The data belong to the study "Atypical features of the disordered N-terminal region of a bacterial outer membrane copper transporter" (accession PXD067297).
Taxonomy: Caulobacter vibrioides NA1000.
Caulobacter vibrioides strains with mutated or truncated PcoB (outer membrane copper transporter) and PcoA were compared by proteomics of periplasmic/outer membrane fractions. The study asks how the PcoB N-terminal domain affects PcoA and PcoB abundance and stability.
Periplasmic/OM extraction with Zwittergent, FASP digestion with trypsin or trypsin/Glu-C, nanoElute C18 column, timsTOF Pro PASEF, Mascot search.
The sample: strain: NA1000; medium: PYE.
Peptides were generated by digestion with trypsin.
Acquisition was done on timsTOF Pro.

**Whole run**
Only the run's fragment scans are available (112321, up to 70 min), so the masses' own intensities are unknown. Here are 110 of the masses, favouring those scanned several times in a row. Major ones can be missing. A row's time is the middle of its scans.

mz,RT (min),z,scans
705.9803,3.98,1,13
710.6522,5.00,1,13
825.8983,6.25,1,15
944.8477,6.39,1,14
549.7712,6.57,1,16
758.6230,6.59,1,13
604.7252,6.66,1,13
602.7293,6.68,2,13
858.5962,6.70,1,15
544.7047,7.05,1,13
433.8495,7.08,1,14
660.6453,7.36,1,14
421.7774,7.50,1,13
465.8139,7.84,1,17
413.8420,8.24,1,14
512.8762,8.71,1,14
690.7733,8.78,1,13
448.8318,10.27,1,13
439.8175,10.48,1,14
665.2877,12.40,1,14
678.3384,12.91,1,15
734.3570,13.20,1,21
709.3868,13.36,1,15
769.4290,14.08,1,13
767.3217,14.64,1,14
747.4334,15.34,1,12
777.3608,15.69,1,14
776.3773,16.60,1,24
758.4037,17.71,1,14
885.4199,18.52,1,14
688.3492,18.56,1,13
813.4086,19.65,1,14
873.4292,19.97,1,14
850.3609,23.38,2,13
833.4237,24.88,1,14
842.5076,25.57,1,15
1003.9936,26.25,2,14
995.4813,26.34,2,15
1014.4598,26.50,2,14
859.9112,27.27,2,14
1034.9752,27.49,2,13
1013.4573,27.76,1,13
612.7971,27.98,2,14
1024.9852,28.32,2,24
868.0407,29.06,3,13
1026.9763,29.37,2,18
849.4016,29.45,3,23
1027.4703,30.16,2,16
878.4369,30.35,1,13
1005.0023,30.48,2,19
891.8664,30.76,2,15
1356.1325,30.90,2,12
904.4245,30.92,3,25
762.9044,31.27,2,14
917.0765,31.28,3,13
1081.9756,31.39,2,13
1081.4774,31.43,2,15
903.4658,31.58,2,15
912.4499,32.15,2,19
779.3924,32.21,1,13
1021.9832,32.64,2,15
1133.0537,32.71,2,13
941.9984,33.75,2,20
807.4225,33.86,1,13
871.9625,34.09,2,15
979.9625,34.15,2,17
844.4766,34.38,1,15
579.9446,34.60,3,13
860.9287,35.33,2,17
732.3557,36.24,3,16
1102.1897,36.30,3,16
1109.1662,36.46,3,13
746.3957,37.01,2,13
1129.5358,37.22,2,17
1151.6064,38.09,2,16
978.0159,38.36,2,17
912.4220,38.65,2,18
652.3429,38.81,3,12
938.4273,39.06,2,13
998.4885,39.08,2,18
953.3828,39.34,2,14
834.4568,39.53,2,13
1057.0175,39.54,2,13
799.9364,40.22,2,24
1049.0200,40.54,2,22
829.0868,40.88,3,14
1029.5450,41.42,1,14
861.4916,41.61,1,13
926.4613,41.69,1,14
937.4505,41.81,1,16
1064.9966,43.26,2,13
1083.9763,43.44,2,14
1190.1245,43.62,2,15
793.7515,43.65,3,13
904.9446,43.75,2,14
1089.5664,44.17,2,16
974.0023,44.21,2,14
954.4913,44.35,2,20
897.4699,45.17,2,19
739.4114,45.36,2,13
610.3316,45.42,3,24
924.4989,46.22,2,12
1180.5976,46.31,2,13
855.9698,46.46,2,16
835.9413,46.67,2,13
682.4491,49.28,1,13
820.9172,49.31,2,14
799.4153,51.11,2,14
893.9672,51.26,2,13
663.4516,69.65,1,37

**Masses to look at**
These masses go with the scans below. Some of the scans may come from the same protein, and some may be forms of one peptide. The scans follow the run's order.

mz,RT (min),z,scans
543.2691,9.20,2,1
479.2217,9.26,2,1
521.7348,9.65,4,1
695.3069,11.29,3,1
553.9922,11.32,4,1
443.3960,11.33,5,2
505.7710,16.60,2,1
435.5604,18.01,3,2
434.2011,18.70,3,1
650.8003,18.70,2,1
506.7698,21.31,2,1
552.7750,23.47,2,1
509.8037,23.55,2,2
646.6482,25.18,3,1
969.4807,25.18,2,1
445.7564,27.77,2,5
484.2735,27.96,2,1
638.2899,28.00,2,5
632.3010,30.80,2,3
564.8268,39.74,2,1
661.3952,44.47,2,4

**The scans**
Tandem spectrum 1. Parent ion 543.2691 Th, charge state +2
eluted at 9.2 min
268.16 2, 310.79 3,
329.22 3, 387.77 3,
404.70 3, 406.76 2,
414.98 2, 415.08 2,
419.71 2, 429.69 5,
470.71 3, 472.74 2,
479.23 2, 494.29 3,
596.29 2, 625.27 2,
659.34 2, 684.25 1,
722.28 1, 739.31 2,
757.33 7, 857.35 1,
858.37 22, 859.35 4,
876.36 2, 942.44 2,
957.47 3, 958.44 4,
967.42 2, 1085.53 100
Fragment ions: 757.33 y7, 858.37 y8 +T, 429.69 y8^2+, 479.23 y9^2+ +V, 329.22 b3 +KVT, 659.34 b7, 739.31 y7-H2O, 470.71 y9-NH3^2+, 1085.53 parent
Top candidate: KVTGSDAHDR [very likely]
Source protein: Host cell attachment protein (CCNA_02604, A0A0H3CAZ2)

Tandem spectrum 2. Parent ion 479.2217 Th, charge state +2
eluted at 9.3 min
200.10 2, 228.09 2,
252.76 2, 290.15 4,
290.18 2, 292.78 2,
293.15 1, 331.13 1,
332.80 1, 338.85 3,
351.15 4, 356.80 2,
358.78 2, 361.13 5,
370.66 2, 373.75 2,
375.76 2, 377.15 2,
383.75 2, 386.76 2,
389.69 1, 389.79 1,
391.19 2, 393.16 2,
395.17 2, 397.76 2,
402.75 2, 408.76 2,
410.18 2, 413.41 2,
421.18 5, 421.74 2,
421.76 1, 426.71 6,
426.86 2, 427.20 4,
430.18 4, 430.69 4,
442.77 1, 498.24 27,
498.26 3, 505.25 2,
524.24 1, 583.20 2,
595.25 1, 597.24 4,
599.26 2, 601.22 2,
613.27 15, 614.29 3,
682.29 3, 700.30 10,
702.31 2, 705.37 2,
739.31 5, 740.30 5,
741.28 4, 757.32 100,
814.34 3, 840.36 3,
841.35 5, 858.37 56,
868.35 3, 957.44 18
Fragment ions: 290.15 y2 +DR, 427.20 y3 +H, 498.24 y4 +A, 613.27 y5 +D, 700.30 y6 +S, 757.32 y7 +G, 858.37 y8 +T, 410.18 y3-NH3, 595.25 y5-H2O, 682.29 y6-H2O, 739.31 y7-H2O, 740.30 y7-NH3, 840.36 y8-H2O, 841.35 y8-NH3, 421.18 y8-NH3^2+, 957.44 parent, 331.13 int GSDA, 361.13 int TGSD
Top candidate: VTGSDAHDR [near certain]
Source protein: Host cell attachment protein (CCNA_02604, A0A0H3CAZ2)

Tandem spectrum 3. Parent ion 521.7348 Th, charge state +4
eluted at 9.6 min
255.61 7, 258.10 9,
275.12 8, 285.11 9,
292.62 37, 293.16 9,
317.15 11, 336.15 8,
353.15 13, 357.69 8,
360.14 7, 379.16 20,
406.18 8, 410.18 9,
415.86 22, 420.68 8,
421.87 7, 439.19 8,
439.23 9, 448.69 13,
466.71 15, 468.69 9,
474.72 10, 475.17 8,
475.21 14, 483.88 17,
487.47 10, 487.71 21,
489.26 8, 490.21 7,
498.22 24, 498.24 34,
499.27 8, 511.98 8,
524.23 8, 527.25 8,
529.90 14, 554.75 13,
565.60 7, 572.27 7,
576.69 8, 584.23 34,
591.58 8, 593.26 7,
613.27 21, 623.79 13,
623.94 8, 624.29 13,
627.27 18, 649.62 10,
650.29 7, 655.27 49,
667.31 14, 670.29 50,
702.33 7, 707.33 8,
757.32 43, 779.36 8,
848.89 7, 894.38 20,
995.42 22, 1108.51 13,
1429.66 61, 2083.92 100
Fragment ions: 498.24 y4, 613.27 y5 +D, 670.29 y6 +G, 757.32 y7 +S, 379.16 y7^2+, 894.38 y8 +H, 995.42 y9 +T, 498.22 y9^2+, 1108.51 y10 +I, 554.75 y10^2+, 415.86 y11^3+ +H, 1429.66 y13 +PS, 779.36 y15^2+ +GA, 565.60 y16^3+ +H, 649.62 y18^3+ +HD, 487.47 y18^4+, 275.12 b2 +HH, 584.23 b5 +DHG, 292.62 b5^2+, 655.27 b6 +A, 410.18 y3-NH3, 627.27 a6, 2083.92 parent, 439.23 int SHIT, 489.26 int HITH
Top candidate: HHDHGAPSHITHSGDAHDR [near certain]
Source protein: Host cell attachment protein (CCNA_02604, A0A0H3CAZ2)

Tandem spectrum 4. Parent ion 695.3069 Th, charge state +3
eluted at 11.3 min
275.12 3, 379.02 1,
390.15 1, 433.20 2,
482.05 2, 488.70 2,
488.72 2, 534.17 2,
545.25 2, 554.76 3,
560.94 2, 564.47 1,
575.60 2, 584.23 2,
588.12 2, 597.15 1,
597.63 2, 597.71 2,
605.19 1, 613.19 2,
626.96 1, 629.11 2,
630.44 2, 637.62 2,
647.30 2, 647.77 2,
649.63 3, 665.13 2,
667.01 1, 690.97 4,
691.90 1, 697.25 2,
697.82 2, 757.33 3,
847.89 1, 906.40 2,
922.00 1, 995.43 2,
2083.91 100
Same neutral mass as scan 3, in a different charge state, but 2 min later. Recurring here: scan 3's b2, b5, y7, y9, y10^2+ and y18^3+.
Fragment ions: 757.33 y7, 995.43 y9 +TH, 554.76 y10^2+ +I, 847.89 y16^2+, 649.63 y18^3+ +HD, 275.12 b2 +HH, 390.15 b3 +D, 584.23 b5 +HG, 488.70 b9^2+, 545.25 b10^2+ +I, 2083.91 parent
Top candidate: HHDHGAPSHITHSGDAHDR [very likely]
Source protein: Host cell attachment protein (CCNA_02604, A0A0H3CAZ2)

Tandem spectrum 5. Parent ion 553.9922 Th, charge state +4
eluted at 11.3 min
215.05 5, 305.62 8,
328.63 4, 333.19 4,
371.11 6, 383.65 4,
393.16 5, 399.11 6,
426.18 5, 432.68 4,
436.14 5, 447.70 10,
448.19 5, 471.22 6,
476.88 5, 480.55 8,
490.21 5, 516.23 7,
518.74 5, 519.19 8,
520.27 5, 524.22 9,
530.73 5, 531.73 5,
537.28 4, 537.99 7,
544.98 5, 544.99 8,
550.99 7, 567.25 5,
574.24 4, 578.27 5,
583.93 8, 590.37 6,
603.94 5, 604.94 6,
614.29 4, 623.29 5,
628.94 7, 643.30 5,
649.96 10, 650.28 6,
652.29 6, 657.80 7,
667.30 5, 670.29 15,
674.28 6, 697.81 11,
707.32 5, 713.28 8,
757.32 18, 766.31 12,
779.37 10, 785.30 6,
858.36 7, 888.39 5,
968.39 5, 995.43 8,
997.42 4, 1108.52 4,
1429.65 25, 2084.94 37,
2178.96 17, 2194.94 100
Compared with scan 3, the neutral mass is about 129.03 Da heavier. The peaks in common include that scan's y6, y7, y9, y10, y13 and y15^2+.
Fragment ions: 670.29 y6, 757.32 y7 +S, 995.43 y9 +TH, 1108.52 y10 +I, 623.29 y11^2+ +H, 1429.65 y13 +PS, 779.37 y15^2+ +GA, 603.94 y17^3+ +DH, 519.19 b4, 328.63 b5^2+ +H, 713.28 b6 +G, 968.39 b9 +APS, 858.36 b16^2+, 652.29 y6-H2O, 614.29 y11-H2O^2+, 657.80 y12-H2O^2+, 766.31 b7-H2O, 383.65 b7-H2O^2+
Top candidate: EHHDHGAPSHITHSGDAHDR [near certain]
Source protein: Host cell attachment protein (CCNA_02604, A0A0H3CAZ2)

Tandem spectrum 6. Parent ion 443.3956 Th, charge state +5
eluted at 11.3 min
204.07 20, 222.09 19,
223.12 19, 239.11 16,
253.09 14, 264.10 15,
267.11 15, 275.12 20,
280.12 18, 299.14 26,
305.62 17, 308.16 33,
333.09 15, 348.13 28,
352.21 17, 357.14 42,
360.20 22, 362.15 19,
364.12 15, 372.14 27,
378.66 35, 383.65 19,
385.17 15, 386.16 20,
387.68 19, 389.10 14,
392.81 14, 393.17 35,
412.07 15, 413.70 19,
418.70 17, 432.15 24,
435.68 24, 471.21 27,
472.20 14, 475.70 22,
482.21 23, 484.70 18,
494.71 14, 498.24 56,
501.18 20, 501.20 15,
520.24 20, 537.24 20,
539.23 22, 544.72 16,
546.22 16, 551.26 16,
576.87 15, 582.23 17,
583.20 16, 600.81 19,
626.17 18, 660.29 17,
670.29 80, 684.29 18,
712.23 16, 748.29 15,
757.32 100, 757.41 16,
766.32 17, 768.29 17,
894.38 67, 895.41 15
Against scan 3, the neutral mass is about 129.03 Da heavier. The peaks in common include scan 3's y4, y6, y7 and y8. Shifted by that mass, divided by the ion's charge: that scan's b5^2+ to 357.14 (b6^2+ here).
Fragment ions: 498.24 y4, 670.29 y6 +GD, 757.32 y7 +S, 894.38 y8 +H, 267.11 b2 +EH, 357.14 b6^2+, 484.70 b9^2+ +APS, 660.29 b12^2+ +HIT, 386.16 b3-H2O, 501.18 b4-H2O, 348.13 b6-H2O^2+, 766.32 b7-H2O, 383.65 b7-H2O^2+, 475.70 b9-H2O^2+, 239.11 a2
Top candidate: EHHDHGAPSHITHSGDAHDR [very likely]
Source protein: Host cell attachment protein (CCNA_02604, A0A0H3CAZ2)

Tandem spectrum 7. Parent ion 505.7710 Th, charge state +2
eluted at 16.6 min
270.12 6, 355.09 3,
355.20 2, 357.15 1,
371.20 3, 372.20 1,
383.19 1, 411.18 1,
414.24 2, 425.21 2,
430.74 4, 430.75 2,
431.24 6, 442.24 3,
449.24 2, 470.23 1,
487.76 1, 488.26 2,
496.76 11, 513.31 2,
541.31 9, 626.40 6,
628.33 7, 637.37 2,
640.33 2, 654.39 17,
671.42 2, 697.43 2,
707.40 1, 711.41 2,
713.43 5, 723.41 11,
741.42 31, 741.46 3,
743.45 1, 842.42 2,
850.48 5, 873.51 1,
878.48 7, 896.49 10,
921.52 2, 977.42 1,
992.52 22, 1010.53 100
Fragment ions: 270.12 y2 +HN, 357.15 y3 +S, 470.23 y4 +I, 640.33 y6 +AV, 371.20 b3 +RVD, 442.24 b4 +A, 541.31 b5 +V, 654.39 b6 +I, 741.42 b7 +S, 878.48 b8 +H, 425.21 b4-NH3, 637.37 b6-NH3, 723.41 b7-H2O, 430.74 b8-H2O^2+, 414.24 a4, 513.31 a5, 626.40 a6, 713.43 a7, 850.48 a8, 496.76 parent-H2O^2+, 1010.53 parent
Top candidate: RVDAVISHN [near certain]
Source protein: Host cell attachment protein (CCNA_02604, A0A0H3CAZ2)

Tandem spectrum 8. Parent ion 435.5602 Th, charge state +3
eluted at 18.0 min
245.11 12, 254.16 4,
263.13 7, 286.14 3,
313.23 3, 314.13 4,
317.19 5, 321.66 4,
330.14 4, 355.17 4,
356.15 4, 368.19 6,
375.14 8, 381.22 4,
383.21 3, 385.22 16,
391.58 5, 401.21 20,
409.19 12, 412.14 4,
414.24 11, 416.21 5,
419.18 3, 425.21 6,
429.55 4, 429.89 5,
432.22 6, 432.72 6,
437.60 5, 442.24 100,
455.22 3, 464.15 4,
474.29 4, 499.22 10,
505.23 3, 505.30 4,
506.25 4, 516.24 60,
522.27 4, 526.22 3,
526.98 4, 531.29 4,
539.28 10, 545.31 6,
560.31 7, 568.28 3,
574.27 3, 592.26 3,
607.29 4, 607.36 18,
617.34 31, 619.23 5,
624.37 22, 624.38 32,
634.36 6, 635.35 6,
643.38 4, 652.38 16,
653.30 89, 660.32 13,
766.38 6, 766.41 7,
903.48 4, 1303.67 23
Fragment ions: 401.21 y3 +RPE, 516.24 y4 +D, 653.30 y5 +H, 766.38 y6 +L, 432.22 y7^2+ +P, 385.22 b3 +RID, 442.24 b4 +G, 652.38 b6 +PL, 499.22 y4-NH3, 425.21 b4-NH3, 634.36 b6-H2O, 635.35 b6-NH3, 414.24 a4, 624.38 a6, 254.16 int RP, 286.14 int IDG, 409.19 int HDR, 522.27 int LHDR, 432.72 y7^2+ 13C
Top candidate: RIDGPLHDRPE [near certain]
Source protein: Host cell attachment protein (CCNA_02604, A0A0H3CAZ2)

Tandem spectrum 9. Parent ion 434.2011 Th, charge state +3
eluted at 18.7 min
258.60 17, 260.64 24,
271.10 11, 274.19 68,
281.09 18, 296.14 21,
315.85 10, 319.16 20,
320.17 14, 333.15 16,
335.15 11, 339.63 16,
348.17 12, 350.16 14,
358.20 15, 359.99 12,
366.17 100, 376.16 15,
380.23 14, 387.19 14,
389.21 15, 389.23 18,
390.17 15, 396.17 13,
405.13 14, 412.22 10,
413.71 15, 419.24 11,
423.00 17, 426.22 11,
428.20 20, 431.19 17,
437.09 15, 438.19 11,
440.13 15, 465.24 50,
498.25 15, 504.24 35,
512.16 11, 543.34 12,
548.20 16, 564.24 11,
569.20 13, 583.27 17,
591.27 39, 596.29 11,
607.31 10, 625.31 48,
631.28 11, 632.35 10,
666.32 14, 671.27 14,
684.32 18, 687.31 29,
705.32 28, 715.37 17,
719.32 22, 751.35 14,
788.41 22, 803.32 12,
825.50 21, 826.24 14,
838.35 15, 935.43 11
Fragment ions: 274.19 y2 +VR, 389.21 y3 +D, 504.24 y4 +D, 591.27 y5 +S, 296.14 y5^2+, 705.32 y7 +GG, 935.43 y9 +VM, 366.17 b3 +LDH, 465.24 b4 +V, 596.29 b5 +M, 631.28 y6-NH3, 687.31 y7-H2O, 348.17 b3-H2O, 428.20 parent-H2O^3+
Top candidate: LDHVMGGSDDVR [near certain]
Source protein: DUF2891 domain-containing protein (CCNA_01256, A0A0H3C6W9)

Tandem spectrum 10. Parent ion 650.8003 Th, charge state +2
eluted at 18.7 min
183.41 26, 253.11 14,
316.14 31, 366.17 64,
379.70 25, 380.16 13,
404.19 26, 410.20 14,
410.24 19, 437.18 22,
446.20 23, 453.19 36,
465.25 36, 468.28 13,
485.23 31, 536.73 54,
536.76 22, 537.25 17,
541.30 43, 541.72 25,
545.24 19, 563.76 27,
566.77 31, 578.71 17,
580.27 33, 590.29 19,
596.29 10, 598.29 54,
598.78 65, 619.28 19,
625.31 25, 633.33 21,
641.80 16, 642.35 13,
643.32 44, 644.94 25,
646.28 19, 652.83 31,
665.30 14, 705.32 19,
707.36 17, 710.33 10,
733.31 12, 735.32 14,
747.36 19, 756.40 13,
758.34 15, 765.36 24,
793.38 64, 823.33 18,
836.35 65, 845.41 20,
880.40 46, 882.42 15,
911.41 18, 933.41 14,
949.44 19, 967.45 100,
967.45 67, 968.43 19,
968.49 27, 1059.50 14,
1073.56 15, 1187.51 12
Same neutral mass as scan 9, at another charge and at about the same time. The peaks in common include that scan's b3, b4, b5 and y7.
Fragment ions: 705.32 y7, 836.35 y8 +M, 1187.51 y11 +DHV, 366.17 b3 +LDH, 465.25 b4 +V, 596.29 b5 +M, 710.33 b7 +GG, 563.76 b11^2+, 316.14 y6-NH3^2+, 641.80 parent-H2O^2+
Top candidate: LDHVMGGSDDVR [near certain]
Source protein: DUF2891 domain-containing protein (CCNA_01256, A0A0H3C6W9)

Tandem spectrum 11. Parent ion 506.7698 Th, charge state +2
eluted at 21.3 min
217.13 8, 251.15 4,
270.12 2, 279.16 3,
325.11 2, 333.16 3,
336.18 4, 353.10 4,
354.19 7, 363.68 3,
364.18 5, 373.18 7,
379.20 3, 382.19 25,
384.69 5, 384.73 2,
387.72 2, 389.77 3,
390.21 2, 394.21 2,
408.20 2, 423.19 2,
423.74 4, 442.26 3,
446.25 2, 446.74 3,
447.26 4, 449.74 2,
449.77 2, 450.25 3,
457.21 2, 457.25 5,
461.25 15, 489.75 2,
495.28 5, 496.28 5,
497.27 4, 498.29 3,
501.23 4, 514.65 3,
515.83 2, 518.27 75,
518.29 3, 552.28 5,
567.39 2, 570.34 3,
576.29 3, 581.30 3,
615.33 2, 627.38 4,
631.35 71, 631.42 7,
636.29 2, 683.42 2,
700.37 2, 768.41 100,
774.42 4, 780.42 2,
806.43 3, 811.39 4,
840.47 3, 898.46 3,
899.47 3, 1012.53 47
Fragment ions: 390.21 y3 +NTR, 461.25 y4 +A, 518.27 y5 +G, 631.35 y6 +L, 768.41 y7 +H, 382.19 b3 +MIH, 495.28 b4 +L, 373.18 y3-NH3, 501.23 y5-NH3, 364.18 b3-H2O, 217.13 a2, 354.19 a3, 251.15 int IH
Top candidate: MIHLGANTR [near certain]
Source protein: ABC transporter-associated protein SufB (sufB, A0A0H3C9H3)

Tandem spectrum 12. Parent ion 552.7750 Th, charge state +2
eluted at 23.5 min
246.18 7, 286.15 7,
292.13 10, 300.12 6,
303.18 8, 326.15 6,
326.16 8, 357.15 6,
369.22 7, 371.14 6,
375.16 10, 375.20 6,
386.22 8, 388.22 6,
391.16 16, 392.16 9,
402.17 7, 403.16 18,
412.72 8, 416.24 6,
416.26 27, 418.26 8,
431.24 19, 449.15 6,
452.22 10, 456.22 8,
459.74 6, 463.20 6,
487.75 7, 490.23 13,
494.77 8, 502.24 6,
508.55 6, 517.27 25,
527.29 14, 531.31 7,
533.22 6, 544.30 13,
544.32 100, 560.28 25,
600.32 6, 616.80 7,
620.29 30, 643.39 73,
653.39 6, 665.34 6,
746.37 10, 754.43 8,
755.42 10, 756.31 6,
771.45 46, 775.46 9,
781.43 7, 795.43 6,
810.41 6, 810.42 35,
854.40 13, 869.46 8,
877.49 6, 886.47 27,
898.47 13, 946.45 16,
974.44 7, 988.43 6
Fragment ions: -
Top candidate: unknown

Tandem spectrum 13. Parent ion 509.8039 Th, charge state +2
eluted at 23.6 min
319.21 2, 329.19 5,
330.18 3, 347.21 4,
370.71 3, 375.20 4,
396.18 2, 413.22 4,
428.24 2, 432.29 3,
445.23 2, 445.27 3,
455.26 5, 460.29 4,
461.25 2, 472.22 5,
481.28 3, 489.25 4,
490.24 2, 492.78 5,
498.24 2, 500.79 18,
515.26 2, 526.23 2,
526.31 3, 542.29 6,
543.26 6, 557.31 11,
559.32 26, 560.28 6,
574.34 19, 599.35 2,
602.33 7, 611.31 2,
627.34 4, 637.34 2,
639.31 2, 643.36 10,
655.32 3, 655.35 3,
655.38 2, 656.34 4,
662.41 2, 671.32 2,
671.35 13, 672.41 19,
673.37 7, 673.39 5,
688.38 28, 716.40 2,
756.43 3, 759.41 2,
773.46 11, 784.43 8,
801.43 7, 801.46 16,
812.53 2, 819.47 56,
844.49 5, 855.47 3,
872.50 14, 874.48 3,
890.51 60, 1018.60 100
Fragment ions: 445.27 y4, 559.32 y5 +N, 672.41 y6 +L, 819.47 y7 +F, 890.51 y8 +A, 347.21 b3 +KAF, 460.29 b4 +L, 574.34 b5 +N, 688.38 b6 +N, 801.46 b7 +I, 872.50 b8 +A, 428.24 y4-NH3, 542.29 y5-NH3, 655.38 y6-NH3, 330.18 b3-NH3, 557.31 b5-NH3, 671.35 b6-NH3, 784.43 b7-NH3, 855.47 b8-NH3, 319.21 a3, 432.29 a4, 773.46 a7, 1018.60 parent, 375.20 int FLN, 413.22 int NNIA, 455.26 int LNNI, 489.25 int FLNN
Top candidate: KAFLNNIAK [near certain]
Source protein: Host cell attachment protein (CCNA_02604, A0A0H3CAZ2)

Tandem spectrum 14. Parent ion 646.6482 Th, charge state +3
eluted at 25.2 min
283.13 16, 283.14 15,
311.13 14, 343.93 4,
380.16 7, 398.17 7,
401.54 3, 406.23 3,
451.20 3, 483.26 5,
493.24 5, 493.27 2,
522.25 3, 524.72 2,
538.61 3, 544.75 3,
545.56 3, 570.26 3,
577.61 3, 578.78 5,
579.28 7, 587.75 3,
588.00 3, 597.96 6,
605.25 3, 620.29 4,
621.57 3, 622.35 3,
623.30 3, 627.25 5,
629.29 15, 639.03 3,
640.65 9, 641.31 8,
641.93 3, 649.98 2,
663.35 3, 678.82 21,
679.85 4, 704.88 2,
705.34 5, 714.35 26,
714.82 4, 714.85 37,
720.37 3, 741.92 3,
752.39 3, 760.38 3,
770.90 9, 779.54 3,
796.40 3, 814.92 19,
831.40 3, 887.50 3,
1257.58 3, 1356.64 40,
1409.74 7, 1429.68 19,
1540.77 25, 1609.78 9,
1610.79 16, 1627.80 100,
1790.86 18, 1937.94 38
Fragment ions: 406.23 y4, 493.24 y9^2+, 578.78 y11^2+ +NG, 1257.58 y12 +T, 629.29 y12^2+, 1356.64 y13 +V, 678.82 y13^2+, 714.35 y14^2+ +A, 1540.77 y15 +I, 770.90 y15^2+, 1627.80 y16 +S, 1790.86 y17 +Y, 311.13 b2 +FY, 398.17 b3 +S, 570.26 y11-NH3^2+, 620.29 y12-H2O^2+, 705.34 y14-H2O^2+, 1609.78 y16-H2O, 1610.79 y16-NH3, 380.16 b3-H2O, 663.35 b6-H2O, 283.14 a2, 640.65 parent-H2O^3+, 714.85 y14^2+ 13C
Top candidate: FYSIAVTNGHQQADTGTK [near certain]
Source protein: ABC transporter-associated protein SufB (sufB, A0A0H3C9H3)

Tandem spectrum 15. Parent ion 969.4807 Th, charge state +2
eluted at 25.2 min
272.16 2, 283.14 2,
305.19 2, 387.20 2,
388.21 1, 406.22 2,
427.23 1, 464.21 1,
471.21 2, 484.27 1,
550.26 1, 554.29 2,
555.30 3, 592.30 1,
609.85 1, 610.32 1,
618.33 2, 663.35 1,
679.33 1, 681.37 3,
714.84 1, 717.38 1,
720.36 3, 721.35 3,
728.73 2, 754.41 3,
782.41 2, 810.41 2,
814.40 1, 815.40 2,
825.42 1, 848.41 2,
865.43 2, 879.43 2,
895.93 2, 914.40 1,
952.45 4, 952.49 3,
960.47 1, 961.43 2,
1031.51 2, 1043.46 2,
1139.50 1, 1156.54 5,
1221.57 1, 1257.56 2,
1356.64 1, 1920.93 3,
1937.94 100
Fragment ions: 592.30 y6, 720.36 y7 +Q, 848.41 y8 +Q, 1156.54 y11 +NGH, 1257.56 y12 +T, 1356.64 y13 +V, 814.40 y16^2+ +SIA, 895.93 y17^2+ +Y, 681.37 b6, 782.41 b7 +T, 1139.50 y11-NH3, 663.35 b6-H2O, 879.43 b8-NH3, 283.14 a2, 960.47 parent-H2O^2+, 1937.94 parent
Top candidate: FYSIAVTNGHQQADTGTK [very likely]
Source protein: ABC transporter-associated protein SufB (sufB, A0A0H3C9H3)

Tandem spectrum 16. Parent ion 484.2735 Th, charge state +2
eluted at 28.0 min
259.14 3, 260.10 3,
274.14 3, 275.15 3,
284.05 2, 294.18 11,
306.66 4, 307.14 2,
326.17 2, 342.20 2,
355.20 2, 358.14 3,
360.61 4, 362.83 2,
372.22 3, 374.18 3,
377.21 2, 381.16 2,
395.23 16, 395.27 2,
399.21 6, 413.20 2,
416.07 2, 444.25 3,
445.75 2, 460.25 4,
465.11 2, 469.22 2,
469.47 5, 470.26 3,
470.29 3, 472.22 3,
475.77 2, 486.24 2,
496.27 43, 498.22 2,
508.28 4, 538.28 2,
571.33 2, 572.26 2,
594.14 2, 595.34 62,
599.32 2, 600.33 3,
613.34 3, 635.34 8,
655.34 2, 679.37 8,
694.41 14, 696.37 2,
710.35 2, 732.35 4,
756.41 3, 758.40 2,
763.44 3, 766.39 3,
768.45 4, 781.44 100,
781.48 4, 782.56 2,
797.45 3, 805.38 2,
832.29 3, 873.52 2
Fragment ions: 294.18 y2 +FK, 395.23 y3 +T, 496.27 y4 +T, 595.34 y5 +V, 694.41 y6 +V, 781.44 y7 +S, 274.14 b3 +SVS, 377.21 y3-H2O, 763.44 y7-H2O, 355.20 b4-H2O, 475.77 parent-NH3^2+
Top candidate: SVSVVTTFK [near certain]
Source protein: ABC transporter-associated protein SufB (sufB, A0A0H3C9H3)

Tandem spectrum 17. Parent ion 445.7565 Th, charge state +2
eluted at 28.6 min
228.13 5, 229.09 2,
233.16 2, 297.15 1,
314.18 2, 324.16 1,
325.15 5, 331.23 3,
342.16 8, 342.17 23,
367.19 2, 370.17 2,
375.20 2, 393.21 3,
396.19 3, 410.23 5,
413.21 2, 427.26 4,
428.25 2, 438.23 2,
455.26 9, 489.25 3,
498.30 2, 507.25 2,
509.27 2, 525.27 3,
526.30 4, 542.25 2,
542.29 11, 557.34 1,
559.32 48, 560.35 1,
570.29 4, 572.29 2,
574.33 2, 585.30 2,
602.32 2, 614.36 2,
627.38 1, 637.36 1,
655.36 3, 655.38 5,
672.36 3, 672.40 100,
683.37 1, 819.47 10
Relative to scan 13, the neutral mass is about 128.09 Da lighter. Shared peaks include scan 13's y5, y6 and y7.
Fragment ions: 331.23 y3 +IAK, 559.32 y5 +NN, 672.40 y6 +L, 819.47 y7 +F, 410.23 y7^2+, 427.26 y4-H2O, 428.25 y4-NH3, 542.29 y5-NH3, 655.38 y6-NH3, 314.18 b3-H2O, 655.36 b6-H2O, 228.13 int LN, 229.09 int NN, 342.17 int LNN, 375.20 int FLN, 413.21 int NNIA, 455.26 int LNNI, 489.25 int FLNN
Top candidate: AFLNNIAK [near certain]
Source protein: Host cell attachment protein (CCNA_02604, A0A0H3CAZ2)

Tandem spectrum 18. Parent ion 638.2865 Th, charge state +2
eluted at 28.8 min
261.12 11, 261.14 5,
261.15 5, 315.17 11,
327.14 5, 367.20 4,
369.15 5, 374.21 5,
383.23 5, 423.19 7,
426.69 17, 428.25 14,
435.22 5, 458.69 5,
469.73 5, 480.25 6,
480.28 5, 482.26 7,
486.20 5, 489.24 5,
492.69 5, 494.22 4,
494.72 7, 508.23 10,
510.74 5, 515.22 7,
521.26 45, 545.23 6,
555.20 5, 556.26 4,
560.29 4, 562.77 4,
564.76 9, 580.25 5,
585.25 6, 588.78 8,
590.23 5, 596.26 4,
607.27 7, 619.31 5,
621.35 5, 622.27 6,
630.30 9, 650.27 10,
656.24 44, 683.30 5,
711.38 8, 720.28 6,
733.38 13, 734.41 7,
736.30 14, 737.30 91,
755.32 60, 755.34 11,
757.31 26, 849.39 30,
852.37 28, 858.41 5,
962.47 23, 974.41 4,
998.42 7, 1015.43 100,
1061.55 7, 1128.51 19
Fragment ions: 261.15 y2 +IE, 521.26 y4 +PY, 555.20 b5, 656.24 b6 +T, 755.32 b7 +V, 852.37 b8 +P, 426.69 b8^2+, 1015.43 b9 +Y, 508.23 b9^2+, 1128.51 b10 +I, 564.76 b10^2+, 737.30 b7-H2O, 374.21 int PYI
Top candidate: DC[Carbamidomethyl]AAHTVPYIE [near certain]
Source protein: ABC transporter-associated protein SufB (sufB, A0A0H3C9H3)

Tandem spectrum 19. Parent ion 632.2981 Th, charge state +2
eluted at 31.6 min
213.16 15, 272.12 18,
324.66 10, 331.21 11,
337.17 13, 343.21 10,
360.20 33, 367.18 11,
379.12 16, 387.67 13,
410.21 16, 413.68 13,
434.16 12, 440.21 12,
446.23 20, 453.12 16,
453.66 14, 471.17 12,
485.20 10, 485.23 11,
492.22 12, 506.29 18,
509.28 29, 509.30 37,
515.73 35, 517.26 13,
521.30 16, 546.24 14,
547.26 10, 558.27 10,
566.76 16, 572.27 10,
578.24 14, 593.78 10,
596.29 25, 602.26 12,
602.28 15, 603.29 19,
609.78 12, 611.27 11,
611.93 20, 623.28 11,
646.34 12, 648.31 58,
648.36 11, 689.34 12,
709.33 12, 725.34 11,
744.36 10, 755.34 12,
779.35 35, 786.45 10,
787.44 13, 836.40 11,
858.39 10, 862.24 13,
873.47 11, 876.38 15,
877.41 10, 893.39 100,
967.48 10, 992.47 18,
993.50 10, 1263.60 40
Fragment ions: 331.21 y3 +GVR, 446.23 y4 +D, 648.31 y6 +MA, 324.66 y6^2+, 779.35 y7 +M, 893.39 y8 +N, 992.47 y9 +V, 272.12 b3 +GDV, 485.23 b5 +VN, 876.38 y8-NH3, 623.28 parent-H2O^2+
Top candidate: GDVVNMMADGVR [very likely]
Source protein: Aminobenzoyl-glutamate transport protein (CCNA_00782, A0A0H3C6A0)

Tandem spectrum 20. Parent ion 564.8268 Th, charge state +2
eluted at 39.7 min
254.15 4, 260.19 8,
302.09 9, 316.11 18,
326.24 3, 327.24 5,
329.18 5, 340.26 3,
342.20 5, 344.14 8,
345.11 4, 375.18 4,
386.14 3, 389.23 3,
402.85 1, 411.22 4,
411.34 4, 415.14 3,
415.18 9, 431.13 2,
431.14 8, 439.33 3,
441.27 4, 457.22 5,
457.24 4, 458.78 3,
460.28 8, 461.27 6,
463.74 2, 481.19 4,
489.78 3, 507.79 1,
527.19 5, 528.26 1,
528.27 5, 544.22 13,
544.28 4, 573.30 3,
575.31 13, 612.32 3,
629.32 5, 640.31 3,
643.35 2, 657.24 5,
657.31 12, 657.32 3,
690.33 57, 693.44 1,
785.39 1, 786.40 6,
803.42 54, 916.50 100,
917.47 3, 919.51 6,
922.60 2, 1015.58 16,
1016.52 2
Fragment ions: 260.19 y2 +IK, 389.23 y3 +E, 460.28 y4 +A, 575.31 y5 +D, 690.33 y6 +D, 803.42 y7 +L, 916.50 y8 +L, 1015.58 y9 +V, 326.24 b3 +LVL, 439.33 b4 +L, 785.39 y7-H2O, 786.40 y7-NH3, 316.11 int DAE, 342.20 int LLD, 431.14 int DDAE, 441.27 int VLLD
Top candidate: LVLLDDAEIK [near certain]
Source protein: ABC transporter-associated protein SufB (sufB, A0A0H3C9H3)

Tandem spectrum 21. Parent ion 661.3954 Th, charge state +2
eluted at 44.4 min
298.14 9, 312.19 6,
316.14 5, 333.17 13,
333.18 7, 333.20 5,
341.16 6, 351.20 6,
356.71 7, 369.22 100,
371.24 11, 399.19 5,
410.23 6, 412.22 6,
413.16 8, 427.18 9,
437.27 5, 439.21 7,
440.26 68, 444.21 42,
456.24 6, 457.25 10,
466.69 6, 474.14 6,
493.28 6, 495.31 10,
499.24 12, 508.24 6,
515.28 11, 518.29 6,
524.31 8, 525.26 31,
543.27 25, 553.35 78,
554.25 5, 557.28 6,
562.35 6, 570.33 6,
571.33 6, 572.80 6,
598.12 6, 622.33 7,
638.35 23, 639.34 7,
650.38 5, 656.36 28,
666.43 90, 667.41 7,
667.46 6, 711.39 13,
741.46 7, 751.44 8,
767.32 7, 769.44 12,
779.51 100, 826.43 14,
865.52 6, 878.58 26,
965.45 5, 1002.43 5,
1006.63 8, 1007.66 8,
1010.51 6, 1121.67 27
Fragment ions: 369.22 y3 +PPR, 440.26 y4 +A, 553.35 y5 +I, 666.43 y6 +L, 779.51 y7 +I, 878.58 y8 +V, 1006.63 y9 +Q, 1121.67 y10 +D, 444.21 b4, 543.27 b5 +V, 656.36 b6 +I, 769.44 b7 +L, 495.31 y9-NH3^2+, 298.14 b3-H2O, 427.18 b4-NH3, 525.26 b5-H2O, 638.35 b6-H2O, 639.34 b6-NH3, 751.44 b7-H2O, 515.28 a5, 456.24 int IDQV
Top candidate: SIDQVILIAPPR [near certain]
Source protein: Host cell attachment protein (CCNA_02604, A0A0H3CAZ2)

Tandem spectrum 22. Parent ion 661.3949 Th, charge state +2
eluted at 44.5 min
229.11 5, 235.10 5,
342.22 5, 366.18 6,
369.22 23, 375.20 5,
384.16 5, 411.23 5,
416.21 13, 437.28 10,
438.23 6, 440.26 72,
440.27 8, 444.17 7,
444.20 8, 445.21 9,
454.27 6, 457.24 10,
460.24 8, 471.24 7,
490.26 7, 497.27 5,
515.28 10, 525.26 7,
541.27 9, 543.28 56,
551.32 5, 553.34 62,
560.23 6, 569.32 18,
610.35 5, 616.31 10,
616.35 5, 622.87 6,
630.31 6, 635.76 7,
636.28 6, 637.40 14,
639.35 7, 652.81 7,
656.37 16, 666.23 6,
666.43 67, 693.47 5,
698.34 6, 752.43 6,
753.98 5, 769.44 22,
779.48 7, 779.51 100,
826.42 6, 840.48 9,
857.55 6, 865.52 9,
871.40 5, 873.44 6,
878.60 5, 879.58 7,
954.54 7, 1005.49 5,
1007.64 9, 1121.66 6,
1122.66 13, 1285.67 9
Same precursor as scan 21 and at about the same time. The peaks in common include scan 21's b6, b7, y3, y4, y5, y6, y7 and y10.
Fragment ions: 369.22 y3 +PPR, 440.26 y4 +A, 553.34 y5 +I, 666.43 y6 +L, 779.51 y7 +I, 1121.66 y10 +DQV, 444.20 b4, 543.28 b5 +V, 656.37 b6 +I, 769.44 b7 +L, 525.26 b5-H2O, 865.52 b8-NH3, 416.21 a4, 515.28 a5
Top candidate: SIDQVILIAPPR [near certain]
Source protein: Host cell attachment protein (CCNA_02604, A0A0H3CAZ2)

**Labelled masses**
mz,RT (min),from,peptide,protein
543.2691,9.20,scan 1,KVTGSDAHDR,Host cell attachment protein (A0A0H3CAZ2)
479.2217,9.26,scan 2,VTGSDAHDR,Host cell attachment protein (A0A0H3CAZ2)
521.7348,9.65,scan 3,HHDHGAPSHITHSGDAHDR,Host cell attachment protein (A0A0H3CAZ2)
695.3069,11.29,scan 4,HHDHGAPSHITHSGDAHDR,Host cell attachment protein (A0A0H3CAZ2)
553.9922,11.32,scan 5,EHHDHGAPSHITHSGDAHDR,Host cell attachment protein (A0A0H3CAZ2)
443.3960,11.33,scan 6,EHHDHGAPSHITHSGDAHDR,Host cell attachment protein (A0A0H3CAZ2)
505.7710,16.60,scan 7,RVDAVISHN,Host cell attachment protein (A0A0H3CAZ2)
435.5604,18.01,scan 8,RIDGPLHDRPE,Host cell attachment protein (A0A0H3CAZ2)
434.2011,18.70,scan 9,LDHVMGGSDDVR,DUF2891 domain-containing protein (A0A0H3C6W9)
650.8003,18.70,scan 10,LDHVMGGSDDVR,DUF2891 domain-containing protein (A0A0H3C6W9)
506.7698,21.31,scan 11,MIHLGANTR,sufB
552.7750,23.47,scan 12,unknown,-
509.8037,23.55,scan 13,KAFLNNIAK,Host cell attachment protein (A0A0H3CAZ2)
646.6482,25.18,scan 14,FYSIAVTNGHQQADTGTK,sufB
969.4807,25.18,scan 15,FYSIAVTNGHQQADTGTK,sufB
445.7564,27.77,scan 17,AFLNNIAK,Host cell attachment protein (A0A0H3CAZ2)
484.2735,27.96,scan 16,SVSVVTTFK,sufB
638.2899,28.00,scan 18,DC[Carbamidomethyl]AAHTVPYIE,sufB
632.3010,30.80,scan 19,GDVVNMMADGVR,Aminobenzoyl-glutamate transport protein (A0A0H3C6A0)
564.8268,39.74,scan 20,LVLLDDAEIK,sufB
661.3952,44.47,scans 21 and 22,SIDQVILIAPPR,Host cell attachment protein (A0A0H3CAZ2)

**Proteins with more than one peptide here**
- Scans 1, 2, 3, 4, 5, 6, 7, 8, 13, 17, 21 and 22: 9 peptides of Host cell attachment protein (CCNA_02604, A0A0H3CAZ2). These scans cover residues 24-34, 41-60, 63-92 and 108-117 of its 138 residues.
- Scans 11, 14, 15, 16, 18 and 20: 5 peptides of ABC transporter-associated protein SufB (sufB, A0A0H3C9H3). These scans cover residues 140-148, 263-272, 337-363 and 407-417 of its 489 residues.